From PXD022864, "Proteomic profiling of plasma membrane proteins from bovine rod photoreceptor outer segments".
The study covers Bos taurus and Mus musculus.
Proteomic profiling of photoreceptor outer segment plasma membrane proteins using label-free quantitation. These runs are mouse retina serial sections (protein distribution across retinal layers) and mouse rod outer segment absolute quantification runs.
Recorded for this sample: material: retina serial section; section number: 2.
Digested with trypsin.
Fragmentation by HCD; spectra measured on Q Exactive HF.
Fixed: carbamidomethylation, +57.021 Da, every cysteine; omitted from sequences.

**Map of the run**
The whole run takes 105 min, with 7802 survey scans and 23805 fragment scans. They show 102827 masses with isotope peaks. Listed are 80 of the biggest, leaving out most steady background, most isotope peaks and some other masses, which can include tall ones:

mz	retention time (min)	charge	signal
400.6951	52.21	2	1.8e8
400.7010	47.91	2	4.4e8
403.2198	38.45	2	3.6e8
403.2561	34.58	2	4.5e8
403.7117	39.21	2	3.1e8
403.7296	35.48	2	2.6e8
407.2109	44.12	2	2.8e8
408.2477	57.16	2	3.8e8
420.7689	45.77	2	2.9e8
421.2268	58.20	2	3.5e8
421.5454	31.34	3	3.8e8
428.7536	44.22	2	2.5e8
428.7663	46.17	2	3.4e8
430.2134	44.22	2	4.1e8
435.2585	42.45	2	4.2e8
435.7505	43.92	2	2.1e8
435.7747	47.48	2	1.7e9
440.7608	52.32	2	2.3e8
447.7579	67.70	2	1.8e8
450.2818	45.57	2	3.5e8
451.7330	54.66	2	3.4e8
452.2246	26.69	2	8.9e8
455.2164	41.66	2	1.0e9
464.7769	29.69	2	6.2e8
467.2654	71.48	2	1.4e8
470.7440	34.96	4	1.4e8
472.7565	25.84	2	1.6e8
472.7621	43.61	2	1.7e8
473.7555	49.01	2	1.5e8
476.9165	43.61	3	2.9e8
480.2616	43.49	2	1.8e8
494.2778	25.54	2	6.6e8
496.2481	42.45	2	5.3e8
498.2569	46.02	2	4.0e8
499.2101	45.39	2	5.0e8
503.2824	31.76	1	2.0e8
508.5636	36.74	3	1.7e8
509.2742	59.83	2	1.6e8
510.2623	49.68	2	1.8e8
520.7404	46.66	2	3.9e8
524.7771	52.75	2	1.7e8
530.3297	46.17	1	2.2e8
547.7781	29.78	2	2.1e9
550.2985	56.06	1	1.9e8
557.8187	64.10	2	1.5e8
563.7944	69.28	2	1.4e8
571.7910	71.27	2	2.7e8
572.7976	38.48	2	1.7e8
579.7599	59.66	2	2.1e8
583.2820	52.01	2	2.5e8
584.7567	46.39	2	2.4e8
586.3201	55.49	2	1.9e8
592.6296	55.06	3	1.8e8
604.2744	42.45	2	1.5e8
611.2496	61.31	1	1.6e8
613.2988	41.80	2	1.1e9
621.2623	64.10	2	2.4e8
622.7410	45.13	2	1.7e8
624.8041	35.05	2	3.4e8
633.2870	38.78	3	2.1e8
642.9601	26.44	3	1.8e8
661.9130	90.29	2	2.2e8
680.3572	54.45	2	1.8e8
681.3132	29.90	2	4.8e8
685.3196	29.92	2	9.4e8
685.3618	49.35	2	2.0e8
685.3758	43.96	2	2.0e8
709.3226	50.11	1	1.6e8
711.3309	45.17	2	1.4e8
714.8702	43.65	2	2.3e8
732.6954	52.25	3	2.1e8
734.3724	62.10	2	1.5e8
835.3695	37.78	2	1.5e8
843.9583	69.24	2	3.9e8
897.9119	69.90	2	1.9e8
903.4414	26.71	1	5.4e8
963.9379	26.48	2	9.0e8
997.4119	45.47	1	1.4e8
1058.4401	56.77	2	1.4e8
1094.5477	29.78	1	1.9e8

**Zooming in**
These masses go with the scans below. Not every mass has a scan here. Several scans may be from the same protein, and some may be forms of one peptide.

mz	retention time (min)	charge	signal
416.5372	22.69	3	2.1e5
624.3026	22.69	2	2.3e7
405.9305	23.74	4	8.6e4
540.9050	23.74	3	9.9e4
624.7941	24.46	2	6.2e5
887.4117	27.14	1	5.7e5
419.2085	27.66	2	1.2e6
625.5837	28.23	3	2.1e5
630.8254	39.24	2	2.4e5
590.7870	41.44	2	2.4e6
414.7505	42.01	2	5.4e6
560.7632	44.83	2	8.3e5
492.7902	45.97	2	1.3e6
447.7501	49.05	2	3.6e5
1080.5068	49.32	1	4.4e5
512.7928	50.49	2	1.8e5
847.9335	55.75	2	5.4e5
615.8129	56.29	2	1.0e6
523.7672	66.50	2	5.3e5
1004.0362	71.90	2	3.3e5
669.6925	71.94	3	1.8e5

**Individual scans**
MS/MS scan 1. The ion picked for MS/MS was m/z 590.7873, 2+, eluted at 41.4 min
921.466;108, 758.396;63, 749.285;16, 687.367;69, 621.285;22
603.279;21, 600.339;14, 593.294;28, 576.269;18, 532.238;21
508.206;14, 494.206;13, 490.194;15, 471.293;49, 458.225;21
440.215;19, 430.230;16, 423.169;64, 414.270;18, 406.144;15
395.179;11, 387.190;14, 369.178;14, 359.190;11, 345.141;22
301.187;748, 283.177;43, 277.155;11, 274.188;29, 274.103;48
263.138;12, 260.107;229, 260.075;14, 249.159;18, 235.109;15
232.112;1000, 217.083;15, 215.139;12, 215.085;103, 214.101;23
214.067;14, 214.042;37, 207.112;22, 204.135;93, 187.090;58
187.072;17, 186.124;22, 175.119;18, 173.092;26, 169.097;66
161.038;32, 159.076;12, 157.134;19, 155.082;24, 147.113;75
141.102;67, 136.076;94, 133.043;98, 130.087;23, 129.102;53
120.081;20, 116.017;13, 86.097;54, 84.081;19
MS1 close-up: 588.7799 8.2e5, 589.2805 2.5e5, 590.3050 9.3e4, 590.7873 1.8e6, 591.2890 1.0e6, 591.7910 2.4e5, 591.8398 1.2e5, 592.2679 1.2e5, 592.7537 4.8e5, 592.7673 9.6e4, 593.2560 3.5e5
Match: CVYASEGLPGK
Match probability: 99%
Could also be: none
From: Potassium voltage-gated channel subfamily B member 1 (Kcnb1, Q03717)
Peak annotations: y(1) (147.113) | y(2) (204.135) | y(3) (301.187) | y(4) (414.270) | y(5) (471.293) | y(6) (600.339) | y(7) (687.367) | y(9) (921.466) | b(2) (260.107) | b(3) (423.169) | b(4) (494.206) | y(1)-18 (129.102) | y(1)-17 (130.087) | y(2)-18 (186.124) | y(3)-18 (283.177) | b(7)-18 (749.285) | a(1) (133.043) | a(2) (232.112) | a(3) (395.179) | PG internal (155.082) | AS internal (159.076) | EG internal (187.072) | YA-28 internal (207.112) | SE internal (217.083) | YA internal (235.109) | VY internal (263.138) | SEG internal (274.103) | ASEG internal (345.141) | SEGL internal (387.190) | imm. K-17 (84.081) | imm. L/I (86.097) | imm. Y (136.076)

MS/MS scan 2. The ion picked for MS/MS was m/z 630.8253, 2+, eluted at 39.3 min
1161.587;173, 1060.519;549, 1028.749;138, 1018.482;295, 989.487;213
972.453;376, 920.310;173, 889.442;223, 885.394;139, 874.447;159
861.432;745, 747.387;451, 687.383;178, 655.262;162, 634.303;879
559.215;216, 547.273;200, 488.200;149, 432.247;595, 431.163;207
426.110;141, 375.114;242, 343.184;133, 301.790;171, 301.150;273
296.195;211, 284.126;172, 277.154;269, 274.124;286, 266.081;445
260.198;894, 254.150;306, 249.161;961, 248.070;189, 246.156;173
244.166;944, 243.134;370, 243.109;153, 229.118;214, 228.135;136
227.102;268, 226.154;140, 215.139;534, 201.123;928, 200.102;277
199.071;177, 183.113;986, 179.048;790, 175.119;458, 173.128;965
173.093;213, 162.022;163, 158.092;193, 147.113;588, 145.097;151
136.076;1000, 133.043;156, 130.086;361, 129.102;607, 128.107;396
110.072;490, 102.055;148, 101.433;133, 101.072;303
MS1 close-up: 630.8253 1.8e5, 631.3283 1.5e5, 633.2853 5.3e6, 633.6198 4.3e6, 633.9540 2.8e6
Match: VTAQNLSDGDIK
Match probability: 99%
Could also be: none
From: Coiled-coil and C2 domain-containing protein 2A (Cc2d2a, Q8CFW7)
Peak annotations: y(1) (147.113) | y(2) (260.198) | y(4) (432.247) | y(5) (547.273) | y(6) (634.303) | y(7) (747.387) | y(8) (861.432) | y(9) (989.487) | y(10) (1060.519) | y(11) (1161.587) | b(2) (201.123) | y(1)-18 (129.102) | y(1)-17 (130.086) | y(9)-17 (972.453) | b(2)-18 (183.113) | b(3)-18 (254.150) | a(2) (173.128) | a(3) (244.166) | TA-28 internal (145.097) | TA internal (173.093) | AQ internal (200.102) | NL internal (228.135) | DI internal (229.118) | QN internal (243.109) | TAQ internal (301.150) | SDGD internal (375.114) | imm. Q (101.072)

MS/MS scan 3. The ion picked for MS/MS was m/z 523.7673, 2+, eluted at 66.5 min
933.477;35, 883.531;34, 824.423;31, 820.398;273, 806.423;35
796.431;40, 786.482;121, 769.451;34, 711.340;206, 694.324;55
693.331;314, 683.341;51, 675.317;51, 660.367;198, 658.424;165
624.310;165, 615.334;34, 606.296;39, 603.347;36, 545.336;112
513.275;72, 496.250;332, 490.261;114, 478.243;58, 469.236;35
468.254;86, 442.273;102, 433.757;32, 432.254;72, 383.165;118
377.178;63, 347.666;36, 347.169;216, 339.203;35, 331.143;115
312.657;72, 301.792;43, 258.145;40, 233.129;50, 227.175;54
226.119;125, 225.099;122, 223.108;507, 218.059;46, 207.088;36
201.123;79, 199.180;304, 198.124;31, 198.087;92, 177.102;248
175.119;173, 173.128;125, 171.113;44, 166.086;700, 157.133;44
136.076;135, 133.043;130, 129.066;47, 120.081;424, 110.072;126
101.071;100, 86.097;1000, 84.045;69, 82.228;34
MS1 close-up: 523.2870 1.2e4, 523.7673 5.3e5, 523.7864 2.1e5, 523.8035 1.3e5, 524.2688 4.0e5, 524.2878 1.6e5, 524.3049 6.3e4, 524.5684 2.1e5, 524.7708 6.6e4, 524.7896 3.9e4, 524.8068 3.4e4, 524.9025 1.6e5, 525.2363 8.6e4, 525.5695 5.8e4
Match: HSTGLQSLGF
Match probability: 99%
Could also be: none
From: Potassium voltage-gated channel subfamily B member 1 (Kcnb1, Q03717) (or a close relative)
Peak annotations: y(1) (166.086) | y(2) (223.108) | b(2) (225.099) | b(4) (383.165) | b(5) (496.250) | b(6) (624.310) | b(6)^2+ (312.657) | b(7) (711.340) | b(8) (824.423) | b(2)-18 (207.088) | b(5)-18 (478.243) | b(6)-18 (606.296) | b(7)-18 (693.331) | b(7)-18^2+ (347.169) | a(5) (468.254) | a(7) (683.341) | a(8) (796.431) | GL internal (171.113) | SL-28 internal (173.128) | SL internal (201.123) | SLG internal (258.145) | imm. Q-17 (84.045) | imm. L/I (86.097) | imm. Q (101.071) | imm. H (110.072) | imm. F (120.081)

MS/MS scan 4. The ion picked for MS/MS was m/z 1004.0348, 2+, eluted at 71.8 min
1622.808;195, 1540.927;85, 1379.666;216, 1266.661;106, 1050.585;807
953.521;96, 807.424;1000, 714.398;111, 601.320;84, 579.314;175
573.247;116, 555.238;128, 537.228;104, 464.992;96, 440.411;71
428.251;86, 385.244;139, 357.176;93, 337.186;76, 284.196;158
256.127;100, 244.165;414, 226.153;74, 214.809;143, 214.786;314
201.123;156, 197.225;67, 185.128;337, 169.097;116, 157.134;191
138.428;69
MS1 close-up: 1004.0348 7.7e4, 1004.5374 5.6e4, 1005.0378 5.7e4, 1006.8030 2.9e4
Match: ALVTPASTSEPPAALELDPK
Match probability: 90%
Could also be: none
From: Receptor expression-enhancing protein 6 (Reep6, Q9JM62)
Peak annotations: y(2) (244.165) | y(5) (601.320) | y(6) (714.398) | y(9) (953.521) | y(10) (1050.585) | y(12) (1266.661) | y(16) (1622.808) | b(2) (185.128) | b(3) (284.196) | b(4) (385.244) | y(2)-18 (226.153) | a(2) (157.134) | PA internal (169.097) | VT internal (201.123) | PAS internal (256.127) | PPAA internal (337.186) | TPAS internal (357.176) | PASTSE internal (573.247) | PPAALE internal (579.314)

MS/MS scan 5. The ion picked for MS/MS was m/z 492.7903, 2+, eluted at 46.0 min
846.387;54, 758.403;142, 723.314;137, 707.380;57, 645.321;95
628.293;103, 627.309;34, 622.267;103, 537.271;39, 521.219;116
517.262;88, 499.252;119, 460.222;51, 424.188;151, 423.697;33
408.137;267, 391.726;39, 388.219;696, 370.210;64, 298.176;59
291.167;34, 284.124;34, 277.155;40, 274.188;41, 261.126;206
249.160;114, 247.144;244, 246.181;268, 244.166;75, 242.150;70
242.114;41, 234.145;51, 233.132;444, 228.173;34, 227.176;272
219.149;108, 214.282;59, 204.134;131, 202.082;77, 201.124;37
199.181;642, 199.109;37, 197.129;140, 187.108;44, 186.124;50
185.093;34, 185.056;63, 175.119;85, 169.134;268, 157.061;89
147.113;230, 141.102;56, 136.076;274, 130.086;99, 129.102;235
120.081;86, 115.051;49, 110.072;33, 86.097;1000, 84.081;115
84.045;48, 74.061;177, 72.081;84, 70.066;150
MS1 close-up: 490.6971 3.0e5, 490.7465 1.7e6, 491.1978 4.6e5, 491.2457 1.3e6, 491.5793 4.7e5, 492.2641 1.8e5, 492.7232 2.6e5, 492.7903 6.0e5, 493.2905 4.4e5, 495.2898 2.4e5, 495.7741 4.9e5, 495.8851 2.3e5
Match: LLIQEPGSK
Match probability: 99%
Could also be: none
From: Coiled-coil and C2 domain-containing protein 2A (Cc2d2a, Q8CFW7)
Peak annotations: y(1) (147.113) | y(2) (234.145) | y(3) (291.167) | y(4) (388.219) | y(5) (517.262) | y(6) (645.321) | y(7) (758.403) | b(2) (227.176) | y(1)-18 (129.102) | y(1)-17 (130.086) | y(4)-18 (370.210) | y(5)-18 (499.252) | y(6)-18 (627.309) | y(6)-17 (628.293) | a(2) (199.181) | PGS internal (242.114) | IQ internal (242.150) | EPG internal (284.124) | imm. P (70.066) | imm. E-18 (84.045) | imm. K-17 (84.081) | imm. L/I (86.097)

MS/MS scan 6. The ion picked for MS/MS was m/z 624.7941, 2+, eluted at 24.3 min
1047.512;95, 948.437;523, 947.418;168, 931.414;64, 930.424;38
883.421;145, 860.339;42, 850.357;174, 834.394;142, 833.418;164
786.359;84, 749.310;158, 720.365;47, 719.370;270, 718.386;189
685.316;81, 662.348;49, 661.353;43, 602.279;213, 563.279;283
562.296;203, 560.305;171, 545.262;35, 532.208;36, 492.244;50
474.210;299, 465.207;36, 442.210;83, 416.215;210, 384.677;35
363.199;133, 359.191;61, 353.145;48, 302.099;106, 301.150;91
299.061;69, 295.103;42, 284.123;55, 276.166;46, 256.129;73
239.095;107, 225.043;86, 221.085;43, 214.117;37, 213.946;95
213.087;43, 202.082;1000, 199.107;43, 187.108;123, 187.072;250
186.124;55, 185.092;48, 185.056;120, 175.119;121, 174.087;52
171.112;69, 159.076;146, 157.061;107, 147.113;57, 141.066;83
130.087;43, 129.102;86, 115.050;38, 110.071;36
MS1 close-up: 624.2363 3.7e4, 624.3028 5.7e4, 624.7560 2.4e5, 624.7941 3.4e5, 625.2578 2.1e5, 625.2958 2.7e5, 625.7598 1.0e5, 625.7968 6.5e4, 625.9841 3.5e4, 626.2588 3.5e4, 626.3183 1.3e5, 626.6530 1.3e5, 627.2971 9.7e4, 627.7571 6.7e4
Match: SNVNDGVAQ[+0.9840]STR
Match probability: 98%
Could also be: none
From: Triosephosphate isomerase (Tpi1, P17751)
Peak annotations: y(1) (175.119) | y(2) (276.166) | y(3) (363.199) | y(4) (492.244) | y(5) (563.279) | y(6) (662.348) | y(7) (719.370) | y(8) (834.394) | y(9) (948.437) | y(10) (1047.512) | b(2) (202.082) | b(3) (301.150) | y(5)-18 (545.262) | y(9)-18 (930.424) | y(9)-17 (931.414) | b(2)-17 (185.056) | b(3)-17 (284.123) | a(2) (174.087) | VA internal (171.112) | NV-28 internal (186.124) | NV internal (214.117)

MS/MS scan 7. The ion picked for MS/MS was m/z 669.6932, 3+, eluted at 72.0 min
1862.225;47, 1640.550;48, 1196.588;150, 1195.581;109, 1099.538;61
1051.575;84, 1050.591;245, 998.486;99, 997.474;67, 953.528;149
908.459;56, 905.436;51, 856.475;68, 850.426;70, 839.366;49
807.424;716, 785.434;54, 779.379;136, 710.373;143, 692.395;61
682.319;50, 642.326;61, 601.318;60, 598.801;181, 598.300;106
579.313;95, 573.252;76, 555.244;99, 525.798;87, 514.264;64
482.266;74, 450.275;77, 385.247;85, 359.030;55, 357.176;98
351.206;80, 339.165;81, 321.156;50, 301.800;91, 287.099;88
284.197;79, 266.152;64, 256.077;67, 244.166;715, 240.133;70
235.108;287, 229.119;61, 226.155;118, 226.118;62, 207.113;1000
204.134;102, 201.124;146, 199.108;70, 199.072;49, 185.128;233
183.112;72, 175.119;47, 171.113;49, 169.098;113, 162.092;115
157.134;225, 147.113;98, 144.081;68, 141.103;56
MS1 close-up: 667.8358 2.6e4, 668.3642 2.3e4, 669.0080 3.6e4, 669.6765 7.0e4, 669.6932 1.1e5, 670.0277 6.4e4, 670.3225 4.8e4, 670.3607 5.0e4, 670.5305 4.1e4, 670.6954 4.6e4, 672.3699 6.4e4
The same neutral mass as scan 4, in a different charge state and at about the same time. The peaks in common include scan 4's b(2), b(3), b(4), y(2), y(5), y(9) and y(10).
Match: ALVTPASTSEPPAALELDPK
Match probability: 99%
Could also be: none
From: Receptor expression-enhancing protein 6 (Reep6, Q9JM62)
Peak annotations: y(1) (147.113) | y(2) (244.166) | y(5) (601.318) | y(7) (785.434) | y(8) (856.475) | y(9) (953.528) | y(10) (1050.591) | y(10)^2+ (525.798) | b(2) (185.128) | b(3) (284.197) | b(4) (385.247) | y(2)-18 (226.155) | a(2) (157.134) | PAA internal (240.133) | PPA internal (266.152) | TPAS internal (357.176) | PPAAL internal (450.275) | PASTSE internal (573.252) | PPAALE internal (579.313)

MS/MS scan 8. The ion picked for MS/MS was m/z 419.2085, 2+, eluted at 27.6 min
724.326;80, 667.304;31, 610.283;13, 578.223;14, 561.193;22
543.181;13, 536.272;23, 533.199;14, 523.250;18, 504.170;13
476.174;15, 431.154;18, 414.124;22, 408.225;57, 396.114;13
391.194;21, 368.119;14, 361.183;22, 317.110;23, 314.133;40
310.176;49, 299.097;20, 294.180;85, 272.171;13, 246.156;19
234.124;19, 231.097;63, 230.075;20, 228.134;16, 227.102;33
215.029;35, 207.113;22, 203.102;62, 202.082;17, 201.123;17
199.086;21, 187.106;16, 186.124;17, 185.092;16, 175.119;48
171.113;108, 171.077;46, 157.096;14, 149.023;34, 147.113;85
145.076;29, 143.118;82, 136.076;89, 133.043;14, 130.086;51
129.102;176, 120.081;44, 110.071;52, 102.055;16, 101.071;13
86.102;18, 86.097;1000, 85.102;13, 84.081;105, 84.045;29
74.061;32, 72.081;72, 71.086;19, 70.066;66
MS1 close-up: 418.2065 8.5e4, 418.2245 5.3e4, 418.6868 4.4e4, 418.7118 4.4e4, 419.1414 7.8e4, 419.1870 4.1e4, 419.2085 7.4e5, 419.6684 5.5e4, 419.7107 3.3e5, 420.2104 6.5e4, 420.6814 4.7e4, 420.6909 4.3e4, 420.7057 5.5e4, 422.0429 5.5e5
Match: LGGSDNFK
Match probability: 99%
Could also be: none
From: Prostaglandin E synthase 3 (Ptges3, Q9R0Q7)
Peak annotations: y(1) (147.113) | y(2) (294.180) | y(3) (408.225) | y(4) (523.250) | y(5) (610.283) | y(6) (667.304) | y(7) (724.326) | b(2) (171.113) | b(3) (228.134) | y(1)-18 (129.102) | y(1)-17 (130.086) | y(3)-17 (391.194) | a(2) (143.118) | GGS internal (202.082) | DN internal (230.075) | SDN-18 internal (299.097) | SDN internal (317.110) | imm. K-17 (84.081) | imm. L/I (86.097) | imm. F (120.081)

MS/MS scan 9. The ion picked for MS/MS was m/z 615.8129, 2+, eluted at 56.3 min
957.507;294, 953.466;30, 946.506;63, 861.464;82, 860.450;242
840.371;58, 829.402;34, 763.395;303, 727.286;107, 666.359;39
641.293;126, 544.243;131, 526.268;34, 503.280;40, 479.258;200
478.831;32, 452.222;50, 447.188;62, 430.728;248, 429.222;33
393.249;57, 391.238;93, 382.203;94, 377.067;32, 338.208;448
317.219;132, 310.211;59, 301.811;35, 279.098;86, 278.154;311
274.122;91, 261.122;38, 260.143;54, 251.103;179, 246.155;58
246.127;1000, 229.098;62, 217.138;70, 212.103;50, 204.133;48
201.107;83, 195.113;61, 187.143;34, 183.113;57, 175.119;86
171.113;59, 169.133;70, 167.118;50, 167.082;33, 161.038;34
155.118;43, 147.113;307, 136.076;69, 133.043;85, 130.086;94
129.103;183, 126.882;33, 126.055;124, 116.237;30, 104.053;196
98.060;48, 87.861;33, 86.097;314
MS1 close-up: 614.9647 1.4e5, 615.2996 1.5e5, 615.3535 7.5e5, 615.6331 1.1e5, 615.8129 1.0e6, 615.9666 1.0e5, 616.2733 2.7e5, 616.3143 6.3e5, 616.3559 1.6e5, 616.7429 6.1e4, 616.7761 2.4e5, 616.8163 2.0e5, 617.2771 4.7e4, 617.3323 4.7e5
Match: CIPPPYADLGK
Match probability: 99%
Could also be: none
From: Non-selective voltage-gated ion channel VDAC2 (Vdac2, Q60930)
Peak annotations: y(1) (147.113) | y(2) (204.133) | y(3) (317.219) | y(5) (503.280) | y(7) (763.395) | y(7)^2+ (382.203) | y(8) (860.450) | y(8)^2+ (430.728) | y(9) (957.507) | y(9)^2+ (479.258) | b(2) (274.122) | y(1)-18 (129.103) | y(1)-17 (130.086) | a(1) (133.043) | a(2) (246.127) | PP-28 internal (167.118) | LG internal (171.113) | PP internal (195.113) | PY internal (261.122) | PYAD internal (447.188) | PPPYA internal (526.268) | PPYAD internal (544.243) | PPPYAD internal (641.293) | imm. L/I (86.097) | imm. Y (136.076)

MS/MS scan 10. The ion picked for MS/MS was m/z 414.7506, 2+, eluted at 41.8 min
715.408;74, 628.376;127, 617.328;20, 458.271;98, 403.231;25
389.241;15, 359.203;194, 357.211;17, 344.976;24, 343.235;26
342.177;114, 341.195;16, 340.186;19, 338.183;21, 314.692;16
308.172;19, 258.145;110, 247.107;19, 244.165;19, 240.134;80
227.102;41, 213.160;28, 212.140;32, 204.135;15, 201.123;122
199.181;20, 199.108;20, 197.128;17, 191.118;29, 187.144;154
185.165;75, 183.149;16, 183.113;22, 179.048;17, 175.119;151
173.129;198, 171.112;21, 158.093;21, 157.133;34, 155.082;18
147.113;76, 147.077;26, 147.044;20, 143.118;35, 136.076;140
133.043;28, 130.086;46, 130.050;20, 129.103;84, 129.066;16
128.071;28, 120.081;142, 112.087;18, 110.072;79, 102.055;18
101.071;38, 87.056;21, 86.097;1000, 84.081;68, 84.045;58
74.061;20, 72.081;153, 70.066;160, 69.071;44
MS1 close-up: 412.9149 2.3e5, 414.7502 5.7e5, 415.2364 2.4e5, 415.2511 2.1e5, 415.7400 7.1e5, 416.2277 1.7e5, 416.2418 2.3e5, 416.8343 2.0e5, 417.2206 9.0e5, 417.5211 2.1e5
Match: ISGLVPSR
Match probability: 99%
Could also be: none
From: Transmembrane protein 107 (Tmem107, Q9CPV0)
Peak annotations: y(1) (175.119) | y(3) (359.203) | y(4) (458.271) | y(6) (628.376) | y(6)^2+ (314.692) | y(7) (715.408) | b(2) (201.123) | b(3) (258.145) | y(1)-17 (158.093) | y(3)-18 (341.195) | y(3)-17 (342.177) | b(2)-18 (183.113) | b(3)-18 (240.134) | a(2) (173.129) | GL-28 internal (143.118) | GL internal (171.112) | LV-28 internal (185.165) | VP internal (197.128) | LV internal (213.160) | SGLV internal (357.211) | imm. P (70.066) | imm. V (72.081) | imm. L/I (86.097) | imm. R-17 (112.087)

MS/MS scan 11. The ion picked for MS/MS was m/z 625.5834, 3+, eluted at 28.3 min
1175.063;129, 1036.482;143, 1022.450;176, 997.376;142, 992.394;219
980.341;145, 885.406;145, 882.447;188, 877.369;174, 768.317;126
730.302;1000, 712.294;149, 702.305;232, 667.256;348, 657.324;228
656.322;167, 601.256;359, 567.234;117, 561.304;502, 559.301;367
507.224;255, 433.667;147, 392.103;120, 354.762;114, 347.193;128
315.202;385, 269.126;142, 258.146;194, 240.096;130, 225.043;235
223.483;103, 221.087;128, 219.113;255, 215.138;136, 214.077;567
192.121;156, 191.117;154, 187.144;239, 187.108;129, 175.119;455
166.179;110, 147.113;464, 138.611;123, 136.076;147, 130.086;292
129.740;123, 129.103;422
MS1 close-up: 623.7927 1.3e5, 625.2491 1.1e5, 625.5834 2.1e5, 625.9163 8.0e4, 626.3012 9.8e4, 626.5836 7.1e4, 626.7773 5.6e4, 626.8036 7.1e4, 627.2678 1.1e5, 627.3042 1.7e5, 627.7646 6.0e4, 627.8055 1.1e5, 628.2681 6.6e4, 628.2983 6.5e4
Match: EREGEEFDNTCCAEK with an M+1 precursor
Match probability: 99%
Could also be: none
From: Potassium voltage-gated channel subfamily B member 1 (Kcnb1, Q03717)
Peak annotations: y(1) (147.113) | y(3) (347.193) | y(4) (507.224) | y(5) (667.256) | y(8) (997.376) | b(5) (601.256) | b(6) (730.302) | b(7) (877.369) | b(8) (992.394) | y(1)-18 (129.103) | y(1)-17 (130.086) | y(2)-18 (258.146) | y(8)-17 (980.341) | b(2)-17 (269.126) | b(6)-18 (712.294) | a(6) (702.305) | CCA internal (392.103)

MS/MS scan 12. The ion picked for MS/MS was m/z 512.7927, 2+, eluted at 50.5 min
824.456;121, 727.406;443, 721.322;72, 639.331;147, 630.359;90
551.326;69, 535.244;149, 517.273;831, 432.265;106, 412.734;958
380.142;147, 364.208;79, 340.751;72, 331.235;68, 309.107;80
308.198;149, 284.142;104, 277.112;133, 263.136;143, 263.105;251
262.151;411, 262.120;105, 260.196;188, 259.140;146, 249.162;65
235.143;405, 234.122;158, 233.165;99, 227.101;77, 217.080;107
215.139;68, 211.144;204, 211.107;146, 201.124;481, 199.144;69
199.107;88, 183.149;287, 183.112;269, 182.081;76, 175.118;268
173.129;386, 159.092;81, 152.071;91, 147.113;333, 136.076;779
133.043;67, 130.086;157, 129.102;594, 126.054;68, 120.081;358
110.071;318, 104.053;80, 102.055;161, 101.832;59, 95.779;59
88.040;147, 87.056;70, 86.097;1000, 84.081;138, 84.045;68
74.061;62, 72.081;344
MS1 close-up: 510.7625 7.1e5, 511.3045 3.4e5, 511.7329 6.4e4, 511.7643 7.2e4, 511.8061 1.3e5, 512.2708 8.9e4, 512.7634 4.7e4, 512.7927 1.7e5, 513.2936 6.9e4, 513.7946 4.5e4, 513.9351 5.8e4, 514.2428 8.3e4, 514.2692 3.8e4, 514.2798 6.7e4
Match: SLPPIPSASR
Match probability: 99%
Could also be: none
From: Coiled-coil and C2 domain-containing protein 2A (Cc2d2a, Q8CFW7)
Peak annotations: y(1) (175.118) | y(2) (262.151) | y(5) (517.273) | y(5)^2+ (259.140) | y(6) (630.359) | y(7) (727.406) | y(7)^2+ (364.208) | y(8) (824.456) | y(8)^2+ (412.734) | b(2) (201.124) | b(2)-18 (183.112) | a(2) (173.129) | LP-28 internal (183.149) | LP internal (211.144) | LPP internal (308.198) | imm. L/I (86.097)

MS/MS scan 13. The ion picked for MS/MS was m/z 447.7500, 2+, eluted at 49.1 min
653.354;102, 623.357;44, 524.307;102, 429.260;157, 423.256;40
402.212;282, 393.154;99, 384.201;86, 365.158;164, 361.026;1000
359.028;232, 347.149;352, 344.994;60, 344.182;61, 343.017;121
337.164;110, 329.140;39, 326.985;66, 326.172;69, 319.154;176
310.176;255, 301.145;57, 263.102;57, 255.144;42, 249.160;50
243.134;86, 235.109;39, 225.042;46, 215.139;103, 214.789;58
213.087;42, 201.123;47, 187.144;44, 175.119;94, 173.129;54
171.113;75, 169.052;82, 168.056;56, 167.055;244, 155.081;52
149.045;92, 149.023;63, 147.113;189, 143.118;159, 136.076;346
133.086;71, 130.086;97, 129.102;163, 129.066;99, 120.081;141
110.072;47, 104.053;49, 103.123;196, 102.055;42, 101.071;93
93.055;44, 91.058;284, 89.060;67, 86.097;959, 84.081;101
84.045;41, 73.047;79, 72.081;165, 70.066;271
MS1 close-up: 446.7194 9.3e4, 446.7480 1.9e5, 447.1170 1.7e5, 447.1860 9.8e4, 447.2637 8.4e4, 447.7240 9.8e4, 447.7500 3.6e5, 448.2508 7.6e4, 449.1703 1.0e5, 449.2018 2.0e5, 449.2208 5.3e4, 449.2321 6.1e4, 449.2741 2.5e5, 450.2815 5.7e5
Match: AGLETLYK
Match probability: 99%
Could also be: none
From: Coiled-coil and C2 domain-containing protein 2A (Cc2d2a, Q8CFW7)
Peak annotations: y(1) (147.113) | y(2) (310.176) | y(3) (423.256) | y(4) (524.307) | y(5) (653.354) | b(2) (129.066) | y(1)-18 (129.102) | y(1)-17 (130.086) | a(2) (101.071) | LET-18 internal (326.172) | LET internal (344.182) | imm. E-18 (84.045) | imm. K-17 (84.081) | imm. L/I (86.097) | imm. E (102.055) | imm. Y (136.076)

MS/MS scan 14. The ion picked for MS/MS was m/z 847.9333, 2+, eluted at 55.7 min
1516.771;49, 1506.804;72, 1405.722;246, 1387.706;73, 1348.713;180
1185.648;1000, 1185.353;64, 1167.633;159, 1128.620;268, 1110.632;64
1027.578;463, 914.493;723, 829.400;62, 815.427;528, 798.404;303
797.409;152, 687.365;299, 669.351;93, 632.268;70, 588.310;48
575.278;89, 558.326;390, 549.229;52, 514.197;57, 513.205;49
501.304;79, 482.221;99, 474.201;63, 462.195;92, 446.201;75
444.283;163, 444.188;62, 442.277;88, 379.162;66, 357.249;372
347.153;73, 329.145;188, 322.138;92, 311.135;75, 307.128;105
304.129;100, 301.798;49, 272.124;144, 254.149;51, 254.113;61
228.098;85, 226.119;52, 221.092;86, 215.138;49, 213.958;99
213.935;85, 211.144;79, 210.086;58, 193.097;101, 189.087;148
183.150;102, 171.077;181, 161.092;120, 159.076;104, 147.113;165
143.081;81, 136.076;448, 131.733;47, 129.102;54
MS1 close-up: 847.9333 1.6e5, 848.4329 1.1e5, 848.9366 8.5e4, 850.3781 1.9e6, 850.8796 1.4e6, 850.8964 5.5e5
Match: TSTGYGTLVQEGGSPIK
Match probability: 99%
Could also be: none
From: Succinyl-CoA:3-ketoacid coenzyme A transferase 1, mitochondrial (Oxct1, Q9D0K2)
Peak annotations: y(1) (147.113) | y(3) (357.249) | y(4) (444.283) | y(5) (501.304) | y(6) (558.326) | y(7) (687.365) | y(8) (815.427) | y(9) (914.493) | y(10) (1027.578) | y(11) (1128.620) | y(12) (1185.648) | y(13) (1348.713) | y(14) (1405.722) | y(16)^2+ (797.409) | b(2) (189.087) | b(4) (347.153) | y(1)-18 (129.102) | y(7)-18 (669.351) | y(8)-17 (798.404) | y(12)-18 (1167.633) | y(14)-18 (1387.706) | b(2)-18 (171.077) | b(3)-18 (272.124) | b(4)-18 (329.145) | b(6)-18 (549.229) | a(2) (161.092) | TG internal (159.076) | PI-28 internal (183.150) | GY-28 internal (193.097) | PI internal (211.144) | TL internal (215.138) | GY internal (221.092) | TGY-18 internal (304.129) | TGY internal (322.138) | TGYG internal (379.162) | imm. Y (136.076)

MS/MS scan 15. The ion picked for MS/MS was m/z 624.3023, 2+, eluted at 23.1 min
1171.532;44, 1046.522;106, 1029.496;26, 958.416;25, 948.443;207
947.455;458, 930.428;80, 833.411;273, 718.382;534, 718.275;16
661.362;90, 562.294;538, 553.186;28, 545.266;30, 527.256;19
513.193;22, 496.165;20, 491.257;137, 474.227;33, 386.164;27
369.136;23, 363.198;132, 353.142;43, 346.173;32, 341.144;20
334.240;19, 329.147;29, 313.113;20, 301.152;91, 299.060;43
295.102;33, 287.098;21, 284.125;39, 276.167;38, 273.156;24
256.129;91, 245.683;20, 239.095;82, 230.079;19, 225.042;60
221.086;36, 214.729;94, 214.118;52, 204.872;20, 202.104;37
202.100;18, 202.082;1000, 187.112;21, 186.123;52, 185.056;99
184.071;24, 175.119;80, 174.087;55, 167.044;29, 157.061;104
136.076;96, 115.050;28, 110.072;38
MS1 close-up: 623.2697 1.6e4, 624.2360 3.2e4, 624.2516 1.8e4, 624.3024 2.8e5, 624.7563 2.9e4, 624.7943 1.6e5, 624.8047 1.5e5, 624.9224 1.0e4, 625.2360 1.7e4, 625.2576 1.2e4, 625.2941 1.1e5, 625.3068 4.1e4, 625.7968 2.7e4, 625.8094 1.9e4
Against scan 6, the neutral mass is about 0.98 Da lighter. The peaks in common include that scan's b(2), b(3), y(1), y(2) and y(3). Moved by the same mass: that scan's y(4) to 491.257, y(5) to 562.294, y(6) to 661.362, y(7) to 718.382, y(8) to 833.411.
Match: SNVNDGVAQSTR
Match probability: 99%
Could also be: none
From: Triosephosphate isomerase (Tpi1, P17751)
Peak annotations: y(1) (175.119) | y(2) (276.167) | y(3) (363.198) | y(4) (491.257) | y(5) (562.294) | y(6) (661.362) | y(7) (718.382) | y(8) (833.411) | y(9) (947.455) | y(9)^2+ (474.227) | y(10) (1046.522) | b(2) (202.082) | b(3) (301.152) | y(3)-17 (346.173) | y(5)-17 (545.266) | y(9)-17 (930.428) | y(10)-17 (1029.496) | b(2)-18 (184.071) | b(2)-17 (185.056) | b(3)-17 (284.125) | b(5)-17 (513.193) | a(2) (174.087) | a(3) (273.156) | NV-28 internal (186.123) | NV internal (214.118) | ND internal (230.079) | NDG internal (287.098) | VND internal (329.147) | VNDG internal (386.164)

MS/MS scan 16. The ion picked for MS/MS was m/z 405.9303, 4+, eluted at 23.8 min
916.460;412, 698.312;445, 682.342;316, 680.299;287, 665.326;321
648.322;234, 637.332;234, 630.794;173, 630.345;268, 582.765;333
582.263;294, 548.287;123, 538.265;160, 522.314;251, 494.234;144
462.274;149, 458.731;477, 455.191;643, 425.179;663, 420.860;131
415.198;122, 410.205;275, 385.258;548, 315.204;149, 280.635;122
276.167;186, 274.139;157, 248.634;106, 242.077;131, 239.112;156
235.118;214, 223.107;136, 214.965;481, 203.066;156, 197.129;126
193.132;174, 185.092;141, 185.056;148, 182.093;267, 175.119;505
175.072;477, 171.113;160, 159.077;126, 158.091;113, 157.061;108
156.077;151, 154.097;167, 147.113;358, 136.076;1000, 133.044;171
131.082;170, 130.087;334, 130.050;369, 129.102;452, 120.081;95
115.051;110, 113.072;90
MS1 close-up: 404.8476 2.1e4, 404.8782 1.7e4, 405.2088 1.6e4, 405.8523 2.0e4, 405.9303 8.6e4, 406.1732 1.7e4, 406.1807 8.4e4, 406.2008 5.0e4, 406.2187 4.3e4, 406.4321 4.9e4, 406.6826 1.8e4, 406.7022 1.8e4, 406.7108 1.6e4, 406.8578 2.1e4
Match: DSGTPSCPHCHPIR
Match probability: 99%
Could also be: none
From: Microtubule organization protein AKNA (Akna, Q80VW7)
Peak annotations: y(1) (175.119) | y(3) (385.258) | y(3)^2+ (193.132) | y(4) (522.314) | y(5) (682.342) | y(6)^2+ (410.205) | y(7) (916.460) | y(7)^2+ (458.731) | y(9)^2+ (582.263) | y(10)^2+ (630.794) | y(10)^3+ (420.860) | b(2) (203.066) | y(1)-17 (158.091) | y(5)-17 (665.326) | b(2)-18 (185.056) | b(3)-18 (242.077) | a(2) (175.072) | imm. C(cam) (133.044) | y(9)^2+ isotope (582.765)

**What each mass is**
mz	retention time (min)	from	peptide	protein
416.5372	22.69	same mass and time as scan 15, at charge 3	SNVNDGVAQSTR	Tpi1
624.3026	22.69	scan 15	SNVNDGVAQSTR	Tpi1
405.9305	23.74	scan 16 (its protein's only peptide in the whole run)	DSGTPSCPHCHPIR	Akna (rests on one peptide)
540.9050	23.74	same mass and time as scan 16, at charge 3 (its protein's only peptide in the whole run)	DSGTPSCPHCHPIR	Akna (rests on one peptide)
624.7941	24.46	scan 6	SNVNDGVAQ[+0.9840]STR	Tpi1
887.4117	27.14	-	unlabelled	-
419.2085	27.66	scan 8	LGGSDNFK	Ptges3
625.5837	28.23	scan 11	EREGEEFDNTCCAEK with an M+1 precursor	Kcnb1
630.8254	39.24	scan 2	VTAQNLSDGDIK	Cc2d2a
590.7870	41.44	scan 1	CVYASEGLPGK	Kcnb1
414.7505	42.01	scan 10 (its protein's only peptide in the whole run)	ISGLVPSR	Tmem107 (rests on one peptide)
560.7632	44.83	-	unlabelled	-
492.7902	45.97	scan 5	LLIQEPGSK	Cc2d2a
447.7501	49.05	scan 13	AGLETLYK	Cc2d2a
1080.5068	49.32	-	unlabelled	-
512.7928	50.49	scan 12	SLPPIPSASR	Cc2d2a
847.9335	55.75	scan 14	TSTGYGTLVQEGGSPIK	Oxct1
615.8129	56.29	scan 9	CIPPPYADLGK	Vdac2
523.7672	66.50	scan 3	HSTGLQSLGF	Kcnb1 (or a close relative)
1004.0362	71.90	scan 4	ALVTPASTSEPPAALELDPK	Reep6
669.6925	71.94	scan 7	ALVTPASTSEPPAALELDPK	Reep6

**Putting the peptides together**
- Scans 1, 3 and 11: 3 peptides of Potassium voltage-gated channel subfamily B member 1 (Kcnb1, Q03717). These scans cover residues 157-171, 313-322 and 812-822 of its 857 residues. 1 of the peptides could also come from a close relative.
- Scans 2, 5, 12 and 13: 4 peptides of Coiled-coil and C2 domain-containing protein 2A (Cc2d2a, Q8CFW7). These scans cover residues 83-92, 334-342, 375-382 and 1037-1048 of its 1633 residues.